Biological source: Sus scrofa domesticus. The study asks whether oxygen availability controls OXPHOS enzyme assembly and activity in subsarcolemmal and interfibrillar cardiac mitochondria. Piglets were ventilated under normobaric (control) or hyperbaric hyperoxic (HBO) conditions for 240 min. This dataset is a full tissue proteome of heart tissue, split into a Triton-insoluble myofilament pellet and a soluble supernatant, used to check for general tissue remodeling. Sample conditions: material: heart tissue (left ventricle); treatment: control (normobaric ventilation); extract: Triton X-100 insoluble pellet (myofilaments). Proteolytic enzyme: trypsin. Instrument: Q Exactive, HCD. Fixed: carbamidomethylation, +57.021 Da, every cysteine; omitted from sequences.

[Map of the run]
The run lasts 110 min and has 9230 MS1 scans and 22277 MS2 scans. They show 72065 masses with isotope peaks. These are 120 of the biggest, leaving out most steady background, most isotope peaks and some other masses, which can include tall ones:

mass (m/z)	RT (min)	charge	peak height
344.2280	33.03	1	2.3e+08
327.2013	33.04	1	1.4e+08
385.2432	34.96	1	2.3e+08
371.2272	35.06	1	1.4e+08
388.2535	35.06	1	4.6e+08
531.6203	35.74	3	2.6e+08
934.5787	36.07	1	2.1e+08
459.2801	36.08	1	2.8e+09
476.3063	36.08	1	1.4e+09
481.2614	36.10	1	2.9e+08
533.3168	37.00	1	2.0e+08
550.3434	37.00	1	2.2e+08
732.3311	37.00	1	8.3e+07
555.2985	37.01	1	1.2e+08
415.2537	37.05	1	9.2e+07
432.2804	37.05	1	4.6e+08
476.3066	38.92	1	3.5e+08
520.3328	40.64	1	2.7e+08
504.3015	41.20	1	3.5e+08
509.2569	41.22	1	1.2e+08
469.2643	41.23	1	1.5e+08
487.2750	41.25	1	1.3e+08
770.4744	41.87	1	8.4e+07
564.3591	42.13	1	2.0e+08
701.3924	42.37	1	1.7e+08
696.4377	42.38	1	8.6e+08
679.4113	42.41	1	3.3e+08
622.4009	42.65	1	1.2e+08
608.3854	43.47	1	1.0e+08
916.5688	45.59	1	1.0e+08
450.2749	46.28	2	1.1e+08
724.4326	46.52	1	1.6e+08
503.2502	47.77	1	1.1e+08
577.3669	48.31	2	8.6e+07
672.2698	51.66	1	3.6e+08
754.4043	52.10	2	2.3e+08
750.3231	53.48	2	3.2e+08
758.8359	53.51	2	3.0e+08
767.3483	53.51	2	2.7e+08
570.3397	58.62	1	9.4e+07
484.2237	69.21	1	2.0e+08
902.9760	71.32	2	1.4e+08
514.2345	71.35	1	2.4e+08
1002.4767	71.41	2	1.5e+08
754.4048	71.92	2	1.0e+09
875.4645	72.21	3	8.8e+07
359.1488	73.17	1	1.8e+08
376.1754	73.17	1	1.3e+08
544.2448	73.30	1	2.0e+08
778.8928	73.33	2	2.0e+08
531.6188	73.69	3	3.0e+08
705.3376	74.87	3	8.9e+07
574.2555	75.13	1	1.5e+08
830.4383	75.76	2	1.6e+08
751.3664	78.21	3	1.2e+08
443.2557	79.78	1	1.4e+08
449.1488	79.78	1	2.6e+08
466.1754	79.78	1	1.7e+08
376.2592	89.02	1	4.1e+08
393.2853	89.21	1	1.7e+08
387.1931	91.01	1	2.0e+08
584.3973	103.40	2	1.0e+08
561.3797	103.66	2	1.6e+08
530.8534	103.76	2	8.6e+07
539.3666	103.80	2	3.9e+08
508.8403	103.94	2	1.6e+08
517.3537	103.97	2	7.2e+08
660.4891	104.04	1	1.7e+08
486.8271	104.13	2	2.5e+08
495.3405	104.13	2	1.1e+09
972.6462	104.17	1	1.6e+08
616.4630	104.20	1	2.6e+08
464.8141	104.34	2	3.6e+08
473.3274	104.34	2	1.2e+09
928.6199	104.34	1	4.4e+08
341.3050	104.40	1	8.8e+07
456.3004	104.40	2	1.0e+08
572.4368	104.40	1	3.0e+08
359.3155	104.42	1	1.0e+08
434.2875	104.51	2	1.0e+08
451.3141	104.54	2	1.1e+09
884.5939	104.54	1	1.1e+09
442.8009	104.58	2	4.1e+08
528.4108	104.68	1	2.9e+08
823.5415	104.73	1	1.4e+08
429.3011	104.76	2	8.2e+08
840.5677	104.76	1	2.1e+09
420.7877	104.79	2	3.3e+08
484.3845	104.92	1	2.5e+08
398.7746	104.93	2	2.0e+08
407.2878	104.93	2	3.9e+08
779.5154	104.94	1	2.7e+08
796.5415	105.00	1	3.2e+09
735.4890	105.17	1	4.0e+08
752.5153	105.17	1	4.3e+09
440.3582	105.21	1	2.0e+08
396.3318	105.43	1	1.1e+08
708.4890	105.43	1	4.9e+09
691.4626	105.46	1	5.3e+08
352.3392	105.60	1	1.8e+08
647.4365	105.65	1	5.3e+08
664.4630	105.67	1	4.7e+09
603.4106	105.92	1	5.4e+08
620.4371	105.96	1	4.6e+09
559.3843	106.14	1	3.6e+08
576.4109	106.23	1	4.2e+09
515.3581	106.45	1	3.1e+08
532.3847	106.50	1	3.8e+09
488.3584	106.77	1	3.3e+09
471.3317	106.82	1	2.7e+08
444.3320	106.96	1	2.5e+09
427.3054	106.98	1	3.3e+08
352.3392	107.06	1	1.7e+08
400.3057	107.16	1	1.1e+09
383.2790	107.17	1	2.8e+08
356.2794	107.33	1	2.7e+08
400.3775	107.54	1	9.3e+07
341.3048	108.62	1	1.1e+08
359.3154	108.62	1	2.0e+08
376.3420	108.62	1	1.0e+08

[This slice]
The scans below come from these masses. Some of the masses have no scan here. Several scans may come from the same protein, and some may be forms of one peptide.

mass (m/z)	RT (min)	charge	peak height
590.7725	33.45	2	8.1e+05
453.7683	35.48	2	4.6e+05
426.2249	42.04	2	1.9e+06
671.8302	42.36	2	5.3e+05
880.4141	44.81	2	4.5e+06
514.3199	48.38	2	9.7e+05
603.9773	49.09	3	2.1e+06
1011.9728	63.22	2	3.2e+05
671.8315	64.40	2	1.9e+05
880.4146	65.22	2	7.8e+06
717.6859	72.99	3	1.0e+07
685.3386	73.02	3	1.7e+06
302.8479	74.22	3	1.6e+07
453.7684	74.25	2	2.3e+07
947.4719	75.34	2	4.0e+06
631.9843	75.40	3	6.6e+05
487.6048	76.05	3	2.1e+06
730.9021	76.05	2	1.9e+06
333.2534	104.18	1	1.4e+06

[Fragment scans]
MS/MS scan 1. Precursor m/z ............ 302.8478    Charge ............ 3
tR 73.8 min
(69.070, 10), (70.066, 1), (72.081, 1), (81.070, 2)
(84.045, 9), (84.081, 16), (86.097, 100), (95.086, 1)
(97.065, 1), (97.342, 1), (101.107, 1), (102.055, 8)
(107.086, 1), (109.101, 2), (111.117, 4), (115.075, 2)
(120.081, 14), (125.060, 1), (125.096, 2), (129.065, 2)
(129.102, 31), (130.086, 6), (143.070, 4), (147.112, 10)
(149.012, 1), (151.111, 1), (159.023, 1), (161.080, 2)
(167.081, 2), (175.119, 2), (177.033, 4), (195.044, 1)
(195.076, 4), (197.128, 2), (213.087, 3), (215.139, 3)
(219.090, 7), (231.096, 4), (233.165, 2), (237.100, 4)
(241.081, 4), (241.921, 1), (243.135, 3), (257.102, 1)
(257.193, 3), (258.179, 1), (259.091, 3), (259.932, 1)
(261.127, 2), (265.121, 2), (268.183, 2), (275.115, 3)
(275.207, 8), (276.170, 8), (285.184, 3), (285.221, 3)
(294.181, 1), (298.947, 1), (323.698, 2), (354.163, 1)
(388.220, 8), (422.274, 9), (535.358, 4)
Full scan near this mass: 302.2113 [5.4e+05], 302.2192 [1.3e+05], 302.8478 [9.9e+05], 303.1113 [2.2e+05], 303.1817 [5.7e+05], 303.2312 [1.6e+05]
Call: IEEIFKK (firm, 99%)
Source protein: Creatine kinase M-type (CKM, Q5XLD3)
Fragment assignments: 86.10 is imm(L/I), 129.10 is y1-H2O, 84.08 is imm(K-NH3), 120.08 is imm(F), 147.11 is y1, 84.05 is imm(E-H2O), 422.27 is y3, 276.17 is internal FK, 275.21 is y2, 388.22 is y6-H2O 2+, 102.06 is imm(E), 130.09 is y1-NH3, 231.10 is internal EE-CO, 241.08 is internal EE-H2O, 535.36 is y4, 259.09 is internal EE, 215.14 is a2, 243.14 is b2, 323.70 is y5-H2O 2+, 268.18 is y4 2+, 101.11 is imm(K), 354.16 is b3-H2O, 258.18 is y2-NH3

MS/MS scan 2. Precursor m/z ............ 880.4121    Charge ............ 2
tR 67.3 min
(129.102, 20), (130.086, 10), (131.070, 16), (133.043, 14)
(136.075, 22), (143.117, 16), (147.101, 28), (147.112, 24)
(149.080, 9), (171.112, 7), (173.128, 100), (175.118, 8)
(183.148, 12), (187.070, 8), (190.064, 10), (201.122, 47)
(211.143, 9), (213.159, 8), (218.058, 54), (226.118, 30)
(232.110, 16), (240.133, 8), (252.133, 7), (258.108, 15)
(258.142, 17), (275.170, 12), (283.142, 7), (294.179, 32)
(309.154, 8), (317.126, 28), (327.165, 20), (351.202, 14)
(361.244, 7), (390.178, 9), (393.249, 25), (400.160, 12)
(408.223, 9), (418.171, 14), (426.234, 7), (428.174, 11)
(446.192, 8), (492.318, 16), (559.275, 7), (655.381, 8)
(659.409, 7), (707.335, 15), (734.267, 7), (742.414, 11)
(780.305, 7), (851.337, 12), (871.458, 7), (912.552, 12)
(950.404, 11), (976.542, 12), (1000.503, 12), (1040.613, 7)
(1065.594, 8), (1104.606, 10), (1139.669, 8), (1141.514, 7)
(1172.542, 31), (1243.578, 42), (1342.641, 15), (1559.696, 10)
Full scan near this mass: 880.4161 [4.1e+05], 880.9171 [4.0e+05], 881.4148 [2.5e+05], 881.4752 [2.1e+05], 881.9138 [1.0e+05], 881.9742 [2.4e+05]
Call: TVGCVAGDEESYVVFK (firm, 99%)
Source protein: Creatine kinase M-type (CKM, Q5XLD3)
Fragment assignments: 173.13 is a2, 218.06 is internal GC, 201.12 is b2, 1243.58 is y11, 294.18 is y2, 1172.54 is y10, 317.13 is internal VGC, 393.25 is y3, 147.11 is y1, 136.08 is imm(Y), 129.10 is y1-H2O, 258.14 is b3, 143.12 is internal VA-CO, 492.32 is y4, 1342.64 is y12, 133.04 is imm(C(cam)), 418.17 is b4, 1000.50 is y8, 400.16 is b4-H2O, 742.41 is y6, 130.09 is y1-NH3, 1559.70 is y14, 190.06 is internal GC-CO, 390.18 is a4, 655.38 is y5, 240.13 is b3-H2O, 871.46 is y7, 171.11 is internal VA

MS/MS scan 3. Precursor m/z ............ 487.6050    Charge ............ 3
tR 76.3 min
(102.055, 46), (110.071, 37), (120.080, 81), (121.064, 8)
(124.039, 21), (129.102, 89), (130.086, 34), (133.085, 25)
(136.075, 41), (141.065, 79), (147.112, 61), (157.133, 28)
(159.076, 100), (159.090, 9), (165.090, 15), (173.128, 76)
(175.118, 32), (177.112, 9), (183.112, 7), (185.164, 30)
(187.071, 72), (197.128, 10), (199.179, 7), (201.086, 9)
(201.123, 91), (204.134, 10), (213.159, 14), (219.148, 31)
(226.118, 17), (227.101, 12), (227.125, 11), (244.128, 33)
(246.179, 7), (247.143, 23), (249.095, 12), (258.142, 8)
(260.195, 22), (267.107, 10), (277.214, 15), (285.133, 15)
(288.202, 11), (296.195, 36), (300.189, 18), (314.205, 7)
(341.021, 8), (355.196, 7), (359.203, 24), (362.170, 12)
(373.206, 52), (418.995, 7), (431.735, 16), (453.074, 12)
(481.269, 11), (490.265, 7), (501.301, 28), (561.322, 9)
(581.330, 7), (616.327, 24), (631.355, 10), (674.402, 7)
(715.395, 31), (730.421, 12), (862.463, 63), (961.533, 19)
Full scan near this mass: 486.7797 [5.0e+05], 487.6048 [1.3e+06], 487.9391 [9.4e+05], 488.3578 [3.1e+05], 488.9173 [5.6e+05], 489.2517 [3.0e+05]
Call: GELSLVFVDKPEK (firm, 99%)
Source protein: Long-chain-fatty-acid--CoA ligase (ACSL1, A0A0B8S0C6)
Fragment assignments: 159.08 is a2, 129.10 is y1-H2O, 120.08 is imm(F), 187.07 is b2, 862.46 is y7, 147.11 is y1, 373.21 is y3, 102.06 is imm(E), 296.20 is internal LSL-H2O, 130.09 is y1-NH3, 715.40 is y6, 501.30 is y4, 616.33 is y5, 961.53 is y8, 300.19 is internal SLV, 431.74 is y7 2+, 362.17 is internal FVD, 481.27 is y8 2+, 258.14 is y2-H2O, 490.27 is internal FVDK, 355.20 is y3-H2O, 581.33 is y10 2+, 314.21 is internal LSL

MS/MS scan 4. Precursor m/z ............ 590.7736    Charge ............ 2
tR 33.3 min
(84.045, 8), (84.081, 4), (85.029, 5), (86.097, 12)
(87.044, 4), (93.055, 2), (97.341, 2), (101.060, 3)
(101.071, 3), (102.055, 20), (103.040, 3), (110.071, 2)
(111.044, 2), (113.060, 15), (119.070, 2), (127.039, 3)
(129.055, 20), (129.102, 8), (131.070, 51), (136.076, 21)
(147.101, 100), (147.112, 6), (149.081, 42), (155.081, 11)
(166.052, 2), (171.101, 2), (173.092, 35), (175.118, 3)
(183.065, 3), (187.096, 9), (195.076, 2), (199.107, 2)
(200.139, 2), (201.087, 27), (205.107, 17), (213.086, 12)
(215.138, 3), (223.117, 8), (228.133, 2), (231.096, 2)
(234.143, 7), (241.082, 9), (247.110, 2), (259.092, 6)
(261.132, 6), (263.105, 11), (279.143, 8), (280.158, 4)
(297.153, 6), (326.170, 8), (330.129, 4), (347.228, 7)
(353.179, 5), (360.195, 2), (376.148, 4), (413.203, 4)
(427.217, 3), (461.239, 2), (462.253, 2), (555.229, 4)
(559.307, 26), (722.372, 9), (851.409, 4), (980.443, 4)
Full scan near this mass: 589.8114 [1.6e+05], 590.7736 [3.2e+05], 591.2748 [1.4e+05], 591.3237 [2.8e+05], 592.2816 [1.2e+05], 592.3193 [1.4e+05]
Call: AEEEYPDLSK (firm, 99%)
Source protein: Creatine kinase M-type (CKM, Q5XLD3)
Fragment assignments: 173.09 is a2, 201.09 is b2, 559.31 is y5, 136.08 is imm(Y), 102.06 is imm(E), 86.10 is imm(L/I), 722.37 is y6, 84.05 is imm(E-H2O), 129.10 is y1-H2O, 326.17 is internal PDL, 347.23 is y3, 234.14 is y2, 147.11 is y1, 353.18 is y6-NH3 2+, 851.41 is y7, 280.16 is y5 2+, 413.20 is internal PDLS, 980.44 is y8, 84.08 is imm(K-NH3), 376.15 is internal YPD, 330.13 is b3, 462.25 is y4

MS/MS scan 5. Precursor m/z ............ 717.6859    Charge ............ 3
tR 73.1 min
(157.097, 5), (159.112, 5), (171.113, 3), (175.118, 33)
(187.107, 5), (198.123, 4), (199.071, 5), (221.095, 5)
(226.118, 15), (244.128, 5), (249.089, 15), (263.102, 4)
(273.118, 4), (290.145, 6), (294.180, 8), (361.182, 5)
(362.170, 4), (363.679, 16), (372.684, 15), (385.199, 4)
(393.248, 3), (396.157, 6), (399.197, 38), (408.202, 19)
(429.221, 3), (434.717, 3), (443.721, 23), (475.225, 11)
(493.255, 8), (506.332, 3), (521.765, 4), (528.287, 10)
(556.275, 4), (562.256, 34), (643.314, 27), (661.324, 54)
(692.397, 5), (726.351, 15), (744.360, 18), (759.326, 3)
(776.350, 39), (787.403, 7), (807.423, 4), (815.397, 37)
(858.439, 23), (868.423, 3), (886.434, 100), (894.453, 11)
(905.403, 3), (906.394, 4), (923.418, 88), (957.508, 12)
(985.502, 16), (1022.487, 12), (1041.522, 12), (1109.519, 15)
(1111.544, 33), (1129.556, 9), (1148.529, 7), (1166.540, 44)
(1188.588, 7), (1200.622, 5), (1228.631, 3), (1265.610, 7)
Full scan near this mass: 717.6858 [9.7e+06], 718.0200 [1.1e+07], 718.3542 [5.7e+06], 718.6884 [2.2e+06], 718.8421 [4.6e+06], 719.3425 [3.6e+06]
Call: RGTGGVDTAAVGSVFDVSNADR (firm, 99%)
Source protein: Creatine kinase M-type (CKM, Q5XLD3)
Fragment assignments: 886.43 is b10, 923.42 is y8, 661.32 is y6, 1166.54 is y11, 776.35 is y7, 399.20 is b9-H2O 2+, 815.40 is b9, 562.26 is y5, 1111.54 is b13-H2O, 175.12 is y1, 643.31 is b7, 858.44 is a10, 443.72 is b10 2+, 408.20 is b9 2+, 744.36 is b8, 985.50 is b11, 363.68 is b8-H2O 2+, 372.68 is b8 2+, 226.12 is internal TAA-H2O, 726.35 is b8-H2O, 1109.52 is y10, 1022.49 is y9, 957.51 is a11, 475.23 is y4, 528.29 is b6, 1129.56 is b13, 493.26 is b11 2+, 1148.53 is y11-H2O, 787.40 is a9, 1265.61 is y12, 290.15 is y2, 159.11 is internal SV-CO, 157.10 is internal GV, 361.18 is y3, 1200.62 is a14, 244.13 is internal TAA, 187.11 is internal SV, 263.10 is internal FD, 906.39 is y8-NH3, 556.28 is b13-H2O 2+, 362.17 is internal VFD, 521.77 is b12 2+, 273.12 is y2-NH3, 1228.63 is b14, 429.22 is b5, 759.33 is y7-NH3, 171.11 is internal AV, 434.72 is b10-H2O 2+, 868.42 is b10-H2O, 905.40 is y8-H2O

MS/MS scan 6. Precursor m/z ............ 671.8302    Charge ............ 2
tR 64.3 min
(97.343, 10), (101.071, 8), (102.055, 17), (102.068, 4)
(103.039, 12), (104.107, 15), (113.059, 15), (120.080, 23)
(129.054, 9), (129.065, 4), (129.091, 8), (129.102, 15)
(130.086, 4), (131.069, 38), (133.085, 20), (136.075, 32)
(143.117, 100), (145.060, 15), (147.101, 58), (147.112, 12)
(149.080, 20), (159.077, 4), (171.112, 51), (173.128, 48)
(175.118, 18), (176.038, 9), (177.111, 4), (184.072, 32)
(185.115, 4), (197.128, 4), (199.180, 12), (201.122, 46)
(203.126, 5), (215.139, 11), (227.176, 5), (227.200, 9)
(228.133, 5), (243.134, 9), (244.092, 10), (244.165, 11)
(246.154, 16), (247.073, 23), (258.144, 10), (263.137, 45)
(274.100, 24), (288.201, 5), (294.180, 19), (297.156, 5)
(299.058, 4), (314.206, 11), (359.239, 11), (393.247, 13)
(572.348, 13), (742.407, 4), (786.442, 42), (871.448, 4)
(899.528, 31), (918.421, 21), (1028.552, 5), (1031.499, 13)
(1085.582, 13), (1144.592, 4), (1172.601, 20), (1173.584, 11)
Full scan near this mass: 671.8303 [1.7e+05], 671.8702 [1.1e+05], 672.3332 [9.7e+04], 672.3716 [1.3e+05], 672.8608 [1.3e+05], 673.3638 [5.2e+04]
Compared with scan 2, this peptide measures about 417.16 Da lighter. The peaks in common include scan 2's y1, y2, y3, y6 and y7.
Call: VAGDEESYVVFK (good, 95%)
Source protein: Creatine kinase M-type (CKM, Q5XLD3)
Fragment assignments: 143.12 is a2, 171.11 is b2, 136.08 is imm(Y), 120.08 is imm(F), 294.18 is y2, 102.06 is imm(E), 129.10 is y1-H2O, 393.25 is y3, 147.11 is y1, 244.09 is internal AGD, 228.13 is b3, 742.41 is y6, 871.45 is y7, 130.09 is y1-NH3

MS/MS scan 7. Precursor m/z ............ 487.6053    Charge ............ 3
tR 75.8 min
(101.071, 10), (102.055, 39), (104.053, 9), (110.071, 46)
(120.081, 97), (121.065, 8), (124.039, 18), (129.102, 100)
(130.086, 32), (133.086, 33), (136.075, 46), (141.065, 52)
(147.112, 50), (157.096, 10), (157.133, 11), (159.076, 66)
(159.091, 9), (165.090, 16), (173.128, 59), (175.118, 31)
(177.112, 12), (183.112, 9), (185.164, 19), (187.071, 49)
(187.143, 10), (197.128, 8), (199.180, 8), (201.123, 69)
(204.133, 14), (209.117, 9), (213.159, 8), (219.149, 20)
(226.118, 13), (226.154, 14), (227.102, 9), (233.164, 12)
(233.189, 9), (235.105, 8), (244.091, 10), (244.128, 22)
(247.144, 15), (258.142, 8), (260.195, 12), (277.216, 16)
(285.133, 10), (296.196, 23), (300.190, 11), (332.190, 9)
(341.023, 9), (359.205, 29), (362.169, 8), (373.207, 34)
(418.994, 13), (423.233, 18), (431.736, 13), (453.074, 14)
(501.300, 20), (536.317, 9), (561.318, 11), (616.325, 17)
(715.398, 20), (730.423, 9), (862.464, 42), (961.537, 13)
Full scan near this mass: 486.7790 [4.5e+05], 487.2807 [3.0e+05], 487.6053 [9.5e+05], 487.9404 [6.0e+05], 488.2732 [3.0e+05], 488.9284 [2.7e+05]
The same precursor as scan 3. Shared peaks include that scan's y1, y3, y4, y5, y6, y7, y7 2+ and y8.
Call: GELSLVFVDKPEK (firm, 99%)
Source protein: Long-chain-fatty-acid--CoA ligase (ACSL1, A0A0B8S0C6)
Fragment assignments: 129.10 is y1-H2O, 120.08 is imm(F), 159.08 is a2, 147.11 is y1, 187.07 is b2, 862.46 is y7, 102.06 is imm(E), 373.21 is y3, 130.09 is y1-NH3, 715.40 is y6, 501.30 is y4, 616.33 is y5, 431.74 is y7 2+, 961.54 is y8, 300.19 is internal SLV, 258.14 is y2-H2O, 362.17 is internal FVD

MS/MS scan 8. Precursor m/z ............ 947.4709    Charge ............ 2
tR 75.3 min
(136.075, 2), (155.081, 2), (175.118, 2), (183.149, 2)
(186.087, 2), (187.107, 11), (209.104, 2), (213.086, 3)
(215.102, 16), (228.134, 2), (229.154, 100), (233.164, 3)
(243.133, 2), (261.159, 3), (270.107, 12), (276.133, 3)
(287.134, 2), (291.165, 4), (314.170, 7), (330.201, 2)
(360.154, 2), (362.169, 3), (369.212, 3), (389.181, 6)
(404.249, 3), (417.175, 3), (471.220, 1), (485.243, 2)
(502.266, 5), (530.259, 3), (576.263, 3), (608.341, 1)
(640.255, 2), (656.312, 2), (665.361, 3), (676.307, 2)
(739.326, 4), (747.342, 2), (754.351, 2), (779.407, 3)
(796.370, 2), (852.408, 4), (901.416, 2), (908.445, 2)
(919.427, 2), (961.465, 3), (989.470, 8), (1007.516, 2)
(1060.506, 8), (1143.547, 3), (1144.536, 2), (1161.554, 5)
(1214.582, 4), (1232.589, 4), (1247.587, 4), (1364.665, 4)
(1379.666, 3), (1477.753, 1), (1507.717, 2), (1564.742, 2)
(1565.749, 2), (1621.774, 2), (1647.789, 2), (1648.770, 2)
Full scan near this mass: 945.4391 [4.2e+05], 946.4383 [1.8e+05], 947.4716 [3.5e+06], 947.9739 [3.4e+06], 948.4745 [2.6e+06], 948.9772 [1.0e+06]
Call: DVVFDYLHATAFQGTPL (firm, 99%)
Source protein: Cytochrome b-c1 complex subunit 1, mitochondrial (UQCRC1, A0A8D1W7V9)
Fragment assignments: 229.15 is y2, 215.10 is b2, 187.11 is a2, 1060.51 is b9, 989.47 is b8, 314.17 is b3, 1161.55 is b10, 1232.59 is b11, 1214.58 is b11-H2O, 739.33 is b6, 852.41 is b7, 1379.67 is b12, 1143.55 is b10-H2O, 369.21 is y4-H2O, 276.13 is internal FQ, 362.17 is internal VFD, 576.26 is b5, 136.08 is imm(Y), 330.20 is y3, 287.13 is internal QGT, 209.10 is internal HA, 186.09 is internal QG, 1648.77 is b15-NH3, 1565.75 is b14 M+1, 1564.74 is b14, 1507.72 is b13

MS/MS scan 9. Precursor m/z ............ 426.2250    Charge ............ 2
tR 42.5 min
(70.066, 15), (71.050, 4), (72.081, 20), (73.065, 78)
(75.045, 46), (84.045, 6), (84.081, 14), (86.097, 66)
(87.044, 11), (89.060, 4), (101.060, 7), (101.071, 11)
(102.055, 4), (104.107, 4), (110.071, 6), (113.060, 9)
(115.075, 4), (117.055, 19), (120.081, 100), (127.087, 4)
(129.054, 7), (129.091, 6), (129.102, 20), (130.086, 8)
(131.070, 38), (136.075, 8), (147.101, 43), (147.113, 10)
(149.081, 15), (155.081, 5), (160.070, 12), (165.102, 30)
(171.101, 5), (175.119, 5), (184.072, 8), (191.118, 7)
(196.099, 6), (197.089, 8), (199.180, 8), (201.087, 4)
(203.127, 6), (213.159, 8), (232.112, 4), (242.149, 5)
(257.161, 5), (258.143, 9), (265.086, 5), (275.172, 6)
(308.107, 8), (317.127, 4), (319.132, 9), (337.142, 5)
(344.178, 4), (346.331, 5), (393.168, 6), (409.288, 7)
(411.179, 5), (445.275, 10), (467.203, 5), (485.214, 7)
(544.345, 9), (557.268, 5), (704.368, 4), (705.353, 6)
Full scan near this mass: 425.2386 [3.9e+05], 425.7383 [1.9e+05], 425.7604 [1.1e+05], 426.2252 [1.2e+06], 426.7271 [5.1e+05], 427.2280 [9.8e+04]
Call: FCVGLQK (firm, 99%)
Source protein: Creatine kinase M-type (CKM, Q5XLD3)
Fragment assignments: 120.08 is imm(F), 86.10 is imm(L/I), 72.08 is imm(V), 129.10 is y1-H2O, 84.08 is imm(K-NH3), 101.07 is imm(Q), 147.11 is y1, 445.28 is y4, 544.35 is y5, 258.14 is y2-NH3, 130.09 is y1-NH3, 308.11 is b2, 84.05 is imm(Q-NH3), 275.17 is y2, 257.16 is y2-H2O, 704.37 is y6, 317.13 is internal CVG, 344.18 is y6-NH3 2+

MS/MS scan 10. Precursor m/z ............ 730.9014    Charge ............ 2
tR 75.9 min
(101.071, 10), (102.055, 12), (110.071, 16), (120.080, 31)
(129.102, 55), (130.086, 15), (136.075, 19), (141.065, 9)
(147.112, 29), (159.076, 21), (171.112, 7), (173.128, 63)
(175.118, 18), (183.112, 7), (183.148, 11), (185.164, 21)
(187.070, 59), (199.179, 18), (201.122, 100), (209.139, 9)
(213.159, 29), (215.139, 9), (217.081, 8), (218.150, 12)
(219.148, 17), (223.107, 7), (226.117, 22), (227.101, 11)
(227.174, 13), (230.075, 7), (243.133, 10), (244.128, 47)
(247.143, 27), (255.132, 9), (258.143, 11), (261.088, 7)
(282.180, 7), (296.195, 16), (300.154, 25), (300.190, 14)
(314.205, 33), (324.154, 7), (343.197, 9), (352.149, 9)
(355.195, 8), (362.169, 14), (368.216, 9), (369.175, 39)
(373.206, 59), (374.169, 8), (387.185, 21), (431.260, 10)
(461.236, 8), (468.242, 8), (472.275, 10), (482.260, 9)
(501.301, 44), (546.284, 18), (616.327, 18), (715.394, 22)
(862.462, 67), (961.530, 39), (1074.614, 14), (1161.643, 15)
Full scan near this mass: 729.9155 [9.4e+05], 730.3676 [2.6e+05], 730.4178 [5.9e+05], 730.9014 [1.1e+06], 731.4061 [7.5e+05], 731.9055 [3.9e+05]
Same neutral mass as scan 3, at another charge and at about the same time. Shared peaks include scan 3's b2, y1, y3, y4, y5, y6, y7 and y8.
Call: GELSLVFVDKPEK (firm, 99%)
Source protein: Long-chain-fatty-acid--CoA ligase (ACSL1, A0A0B8S0C6)
Fragment assignments: 201.12 is internal LS, 862.46 is y7, 173.13 is internal LS-CO, 373.21 is y3, 187.07 is b2, 129.10 is y1-H2O, 244.13 is internal DK, 501.30 is y4, 369.18 is b4-H2O, 961.53 is y8, 314.21 is internal LSL, 120.08 is imm(F), 213.16 is internal LV, 147.11 is y1, 247.14 is internal VF, 300.15 is b3, 715.39 is y6, 185.16 is internal LV-CO, 387.19 is b4, 159.08 is a2, 616.33 is y5, 219.15 is internal VF-CO, 296.20 is internal LSL-H2O, 1161.64 is y10, 130.09 is y1-NH3, 362.17 is internal FVD, 1074.61 is y9, 300.19 is internal SLV, 102.06 is imm(E), 258.14 is y2-H2O, 227.10 is internal PE, 243.13 is internal EL, 215.14 is internal EL-CO, 482.26 is b5-H2O, 343.20 is internal VDK, 461.24 is internal VFVD, 355.20 is y3-H2O, 183.11 is internal LS-H2O, 282.18 is internal SLV-H2O

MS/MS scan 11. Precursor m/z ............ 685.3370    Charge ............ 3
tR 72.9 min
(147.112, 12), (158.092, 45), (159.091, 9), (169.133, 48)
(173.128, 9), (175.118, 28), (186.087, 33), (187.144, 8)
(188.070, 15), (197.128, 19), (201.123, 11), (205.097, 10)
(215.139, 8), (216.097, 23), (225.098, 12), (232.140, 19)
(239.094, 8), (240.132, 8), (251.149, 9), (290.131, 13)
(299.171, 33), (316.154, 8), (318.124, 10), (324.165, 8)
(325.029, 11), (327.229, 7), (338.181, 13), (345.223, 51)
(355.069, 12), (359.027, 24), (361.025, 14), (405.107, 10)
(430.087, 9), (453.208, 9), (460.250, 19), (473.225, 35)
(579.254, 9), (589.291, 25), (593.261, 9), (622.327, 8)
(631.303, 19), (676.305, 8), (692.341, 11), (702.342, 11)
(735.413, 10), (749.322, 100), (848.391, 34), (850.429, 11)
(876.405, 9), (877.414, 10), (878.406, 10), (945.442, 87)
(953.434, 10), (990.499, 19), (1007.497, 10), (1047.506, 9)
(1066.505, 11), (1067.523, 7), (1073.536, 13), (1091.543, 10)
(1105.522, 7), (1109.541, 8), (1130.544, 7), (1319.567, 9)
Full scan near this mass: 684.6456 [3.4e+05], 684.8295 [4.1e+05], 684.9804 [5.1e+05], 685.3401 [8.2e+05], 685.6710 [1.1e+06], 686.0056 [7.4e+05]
Call: NALVSHLDGTTPVCEDIGR (firm, 99%)
Source protein: Cytochrome b-c1 complex subunit 1, mitochondrial (UQCRC1, A0A8D1W7V9)
Fragment assignments: 749.32 is y6, 945.44 is y8, 345.22 is y3, 169.13 is internal PV-CO, 158.09 is a2, 473.23 is y8 2+, 848.39 is y7, 186.09 is b2, 299.17 is b3, 175.12 is y1, 589.29 is y5, 232.14 is y2, 460.25 is y4, 197.13 is internal PV, 990.50 is b10-H2O, 338.18 is internal SHL, 225.10 is internal SH, 735.41 is b7, 405.11 is internal CED, 1091.54 is b11-H2O, 251.15 is internal HL, 453.21 is internal SHLD, 622.33 is b6, 324.17 is internal VSH

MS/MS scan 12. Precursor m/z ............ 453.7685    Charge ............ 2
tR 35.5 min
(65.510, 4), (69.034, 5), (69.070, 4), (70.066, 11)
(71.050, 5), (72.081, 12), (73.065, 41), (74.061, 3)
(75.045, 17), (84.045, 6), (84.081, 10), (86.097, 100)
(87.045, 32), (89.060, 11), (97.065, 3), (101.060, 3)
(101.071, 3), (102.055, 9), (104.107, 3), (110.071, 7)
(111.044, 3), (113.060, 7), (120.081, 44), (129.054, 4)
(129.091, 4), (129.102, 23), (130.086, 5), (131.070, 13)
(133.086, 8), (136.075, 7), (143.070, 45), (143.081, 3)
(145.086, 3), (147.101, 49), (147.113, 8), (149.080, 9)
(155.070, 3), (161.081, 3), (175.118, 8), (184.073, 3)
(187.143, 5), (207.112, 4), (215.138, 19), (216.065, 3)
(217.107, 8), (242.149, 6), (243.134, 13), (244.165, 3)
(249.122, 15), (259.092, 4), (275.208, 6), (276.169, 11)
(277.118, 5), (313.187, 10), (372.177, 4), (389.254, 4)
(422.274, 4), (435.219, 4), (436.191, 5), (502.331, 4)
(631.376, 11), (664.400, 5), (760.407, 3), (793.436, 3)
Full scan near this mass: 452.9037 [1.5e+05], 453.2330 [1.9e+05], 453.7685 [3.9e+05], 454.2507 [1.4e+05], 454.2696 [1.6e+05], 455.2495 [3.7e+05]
Same neutral mass as scan 1, in a different charge state, but 38 min earlier. Recurring here: that scan's b2, y1, y2 and y3.
Call: IEEIFKK (firm, 99%)
Source protein: Creatine kinase M-type (CKM, Q5XLD3)
Fragment assignments: 86.10 is imm(L/I), 120.08 is imm(F), 129.10 is y1-H2O, 215.14 is a2, 243.13 is b2, 84.08 is imm(K-NH3), 102.06 is imm(E), 147.11 is y1, 84.05 is imm(E-H2O), 275.21 is y2, 130.09 is y1-NH3, 664.40 is y5, 372.18 is b3, 389.25 is internal IFK, 422.27 is y3, 793.44 is y6

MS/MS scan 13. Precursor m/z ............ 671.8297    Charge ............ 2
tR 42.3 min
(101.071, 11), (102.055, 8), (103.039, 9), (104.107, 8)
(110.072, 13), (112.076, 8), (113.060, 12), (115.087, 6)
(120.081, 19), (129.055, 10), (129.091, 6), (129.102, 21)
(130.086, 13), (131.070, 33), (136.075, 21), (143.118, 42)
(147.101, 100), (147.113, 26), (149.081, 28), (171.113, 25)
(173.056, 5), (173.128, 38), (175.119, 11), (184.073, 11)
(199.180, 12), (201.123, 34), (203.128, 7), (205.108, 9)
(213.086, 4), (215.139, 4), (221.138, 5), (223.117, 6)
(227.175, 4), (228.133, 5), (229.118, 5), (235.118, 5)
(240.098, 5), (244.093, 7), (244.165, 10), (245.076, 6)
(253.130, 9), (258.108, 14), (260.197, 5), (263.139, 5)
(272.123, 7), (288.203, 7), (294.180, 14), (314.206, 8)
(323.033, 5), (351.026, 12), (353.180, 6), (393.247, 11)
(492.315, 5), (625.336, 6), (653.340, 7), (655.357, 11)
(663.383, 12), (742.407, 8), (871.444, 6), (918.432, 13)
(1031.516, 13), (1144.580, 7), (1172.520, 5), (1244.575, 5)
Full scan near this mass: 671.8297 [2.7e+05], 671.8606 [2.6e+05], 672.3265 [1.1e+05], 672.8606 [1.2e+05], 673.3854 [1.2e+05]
Same precursor as scan 6, but 22 min earlier. Shared peaks include that scan's b2, b3, y1, y2, y3, y6 and y7.
Call: VAGDEESYVVFK (firm, 99%)
Source protein: Creatine kinase M-type (CKM, Q5XLD3)
Fragment assignments: 143.12 is a2, 147.11 is y1, 171.11 is b2, 129.10 is y1-H2O, 136.08 is imm(Y), 120.08 is imm(F), 294.18 is y2, 130.09 is y1-NH3, 393.25 is y3, 742.41 is y6, 102.06 is imm(E), 244.09 is internal AGD, 871.44 is y7, 492.32 is y4, 228.13 is b3

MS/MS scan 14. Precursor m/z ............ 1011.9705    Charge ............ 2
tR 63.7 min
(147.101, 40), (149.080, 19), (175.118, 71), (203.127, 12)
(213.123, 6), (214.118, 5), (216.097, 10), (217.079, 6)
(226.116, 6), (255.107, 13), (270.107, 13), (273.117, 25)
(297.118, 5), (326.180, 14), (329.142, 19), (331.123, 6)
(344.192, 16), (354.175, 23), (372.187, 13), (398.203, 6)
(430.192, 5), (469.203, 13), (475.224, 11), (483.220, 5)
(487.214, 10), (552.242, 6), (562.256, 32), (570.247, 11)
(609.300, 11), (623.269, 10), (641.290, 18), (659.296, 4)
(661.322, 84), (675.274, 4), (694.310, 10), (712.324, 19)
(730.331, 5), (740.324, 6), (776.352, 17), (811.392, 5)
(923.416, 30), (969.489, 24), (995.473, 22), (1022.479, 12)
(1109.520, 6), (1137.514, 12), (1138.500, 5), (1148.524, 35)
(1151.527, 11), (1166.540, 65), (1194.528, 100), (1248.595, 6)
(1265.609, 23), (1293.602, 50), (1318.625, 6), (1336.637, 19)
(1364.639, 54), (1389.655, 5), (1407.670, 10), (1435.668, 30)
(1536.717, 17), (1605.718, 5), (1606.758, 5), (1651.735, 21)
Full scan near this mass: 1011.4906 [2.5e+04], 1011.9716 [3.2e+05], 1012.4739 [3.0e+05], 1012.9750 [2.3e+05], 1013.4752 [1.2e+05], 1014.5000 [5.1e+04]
Against scan 5, this peptide measures about 128.11 Da lighter. The peaks in common include scan 5's y1, y4, y5, y6, y7, y8 and y9. Shifted by that mass: that scan's y12 to 1137.51 (y10 here).
Call: GTGGVDTAAVGS[+27.9949]VFDVSNADR (good, 85%); alternatively none of these (speculative, 15%)
Source protein: Creatine kinase M-type (CKM, Q5XLD3)
Fragment assignments: 1194.53 is y11, 661.32 is y6, 175.12 is y1, 1364.64 is y13, 1293.60 is y12, 562.26 is y5, 1435.67 is y14, 923.42 is y8, 273.12 is b4, 354.18 is b5-H2O, 1651.74 is y16, 712.32 is b9-H2O, 329.14 is internal GGVD, 641.29 is b8-H2O, 1536.72 is y15, 776.35 is y7, 344.19 is a5, 469.20 is b6-H2O, 255.11 is b4-H2O, 372.19 is b5, 1022.48 is y9, 1137.51 is y10, 570.25 is b7-H2O, 475.22 is y4, 216.10 is b3, 487.21 is b6, 217.08 is internal DT, 214.12 is internal GGV, 811.39 is b10-H2O, 730.33 is b9, 659.30 is b8

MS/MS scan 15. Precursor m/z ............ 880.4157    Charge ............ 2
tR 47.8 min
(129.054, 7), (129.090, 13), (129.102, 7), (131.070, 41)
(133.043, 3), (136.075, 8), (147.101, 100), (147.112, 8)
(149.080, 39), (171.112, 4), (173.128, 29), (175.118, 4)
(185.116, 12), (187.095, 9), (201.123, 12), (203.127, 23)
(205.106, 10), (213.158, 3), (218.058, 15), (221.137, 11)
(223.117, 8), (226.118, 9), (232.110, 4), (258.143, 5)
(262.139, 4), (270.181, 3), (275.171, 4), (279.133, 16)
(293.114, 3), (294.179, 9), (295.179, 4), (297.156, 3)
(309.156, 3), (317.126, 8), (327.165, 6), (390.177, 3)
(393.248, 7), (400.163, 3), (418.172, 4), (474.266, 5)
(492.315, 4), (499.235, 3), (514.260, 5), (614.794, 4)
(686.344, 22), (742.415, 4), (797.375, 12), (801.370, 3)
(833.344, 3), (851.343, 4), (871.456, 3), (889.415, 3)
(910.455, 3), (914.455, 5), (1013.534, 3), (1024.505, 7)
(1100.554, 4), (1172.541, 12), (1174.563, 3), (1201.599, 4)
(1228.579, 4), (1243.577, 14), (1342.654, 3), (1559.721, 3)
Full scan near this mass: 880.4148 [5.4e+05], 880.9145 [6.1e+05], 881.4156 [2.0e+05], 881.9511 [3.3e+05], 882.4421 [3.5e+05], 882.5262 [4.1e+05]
The same precursor as scan 2, but 19 min earlier. The peaks in common include scan 2's y2, y3, y4, y6, y7, y10, y11 and y12.
Call: TVGCVAGDEESYVVFK (firm, 99%)
Source protein: Creatine kinase M-type (CKM, Q5XLD3)
Fragment assignments: 173.13 is a2, 1243.58 is y11, 201.12 is b2, 1172.54 is y10, 294.18 is y2, 136.08 is imm(Y), 317.13 is internal VGC, 147.11 is y1, 129.10 is y1-H2O, 393.25 is y3, 258.14 is b3, 492.32 is y4, 742.42 is y6, 418.17 is b4, 1342.65 is y12, 400.16 is b4-H2O, 390.18 is a4, 133.04 is imm(C(cam)), 871.46 is y7, 499.24 is b5-H2O

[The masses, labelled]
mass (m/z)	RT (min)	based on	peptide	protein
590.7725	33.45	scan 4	AEEEYPDLSK	CKM
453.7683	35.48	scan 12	IEEIFKK	CKM
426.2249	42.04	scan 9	FCVGLQK	CKM
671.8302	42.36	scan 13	VAGDEESYVVFK	CKM
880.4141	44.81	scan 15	TVGCVAGDEESYVVFK	CKM
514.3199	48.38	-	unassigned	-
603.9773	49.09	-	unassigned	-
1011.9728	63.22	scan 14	GTGGVDTAAVGS[+27.9949]VFDVSNADR	CKM
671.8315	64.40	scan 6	VAGDEESYVVFK	CKM
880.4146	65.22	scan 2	TVGCVAGDEESYVVFK	CKM
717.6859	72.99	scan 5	RGTGGVDTAAVGSVFDVSNADR	CKM
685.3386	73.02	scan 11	NALVSHLDGTTPVCEDIGR	UQCRC1
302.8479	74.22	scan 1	IEEIFKK	CKM
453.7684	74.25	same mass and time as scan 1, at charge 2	IEEIFKK	CKM
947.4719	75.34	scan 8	DVVFDYLHATAFQGTPL	UQCRC1
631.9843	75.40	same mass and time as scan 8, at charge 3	DVVFDYLHATAFQGTPL	UQCRC1
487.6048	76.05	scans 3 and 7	GELSLVFVDKPEK	ACSL1
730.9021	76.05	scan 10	GELSLVFVDKPEK	ACSL1
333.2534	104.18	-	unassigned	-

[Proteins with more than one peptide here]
- Scans 1, 2, 4, 5, 6, 9, 12, 13, 14 and 15: 7 peptides of Creatine kinase M-type (CKM, Q5XLD3). These scans cover residues 16-25, 71-86, 253-266 and 320-341 of its 381 residues.
- Scans 8 and 11: 2 peptides of Cytochrome b-c1 complex subunit 1, mitochondrial (UQCRC1, A0A8D1W7V9). These scans cover residues 182-198 and 444-462 of its 527 residues.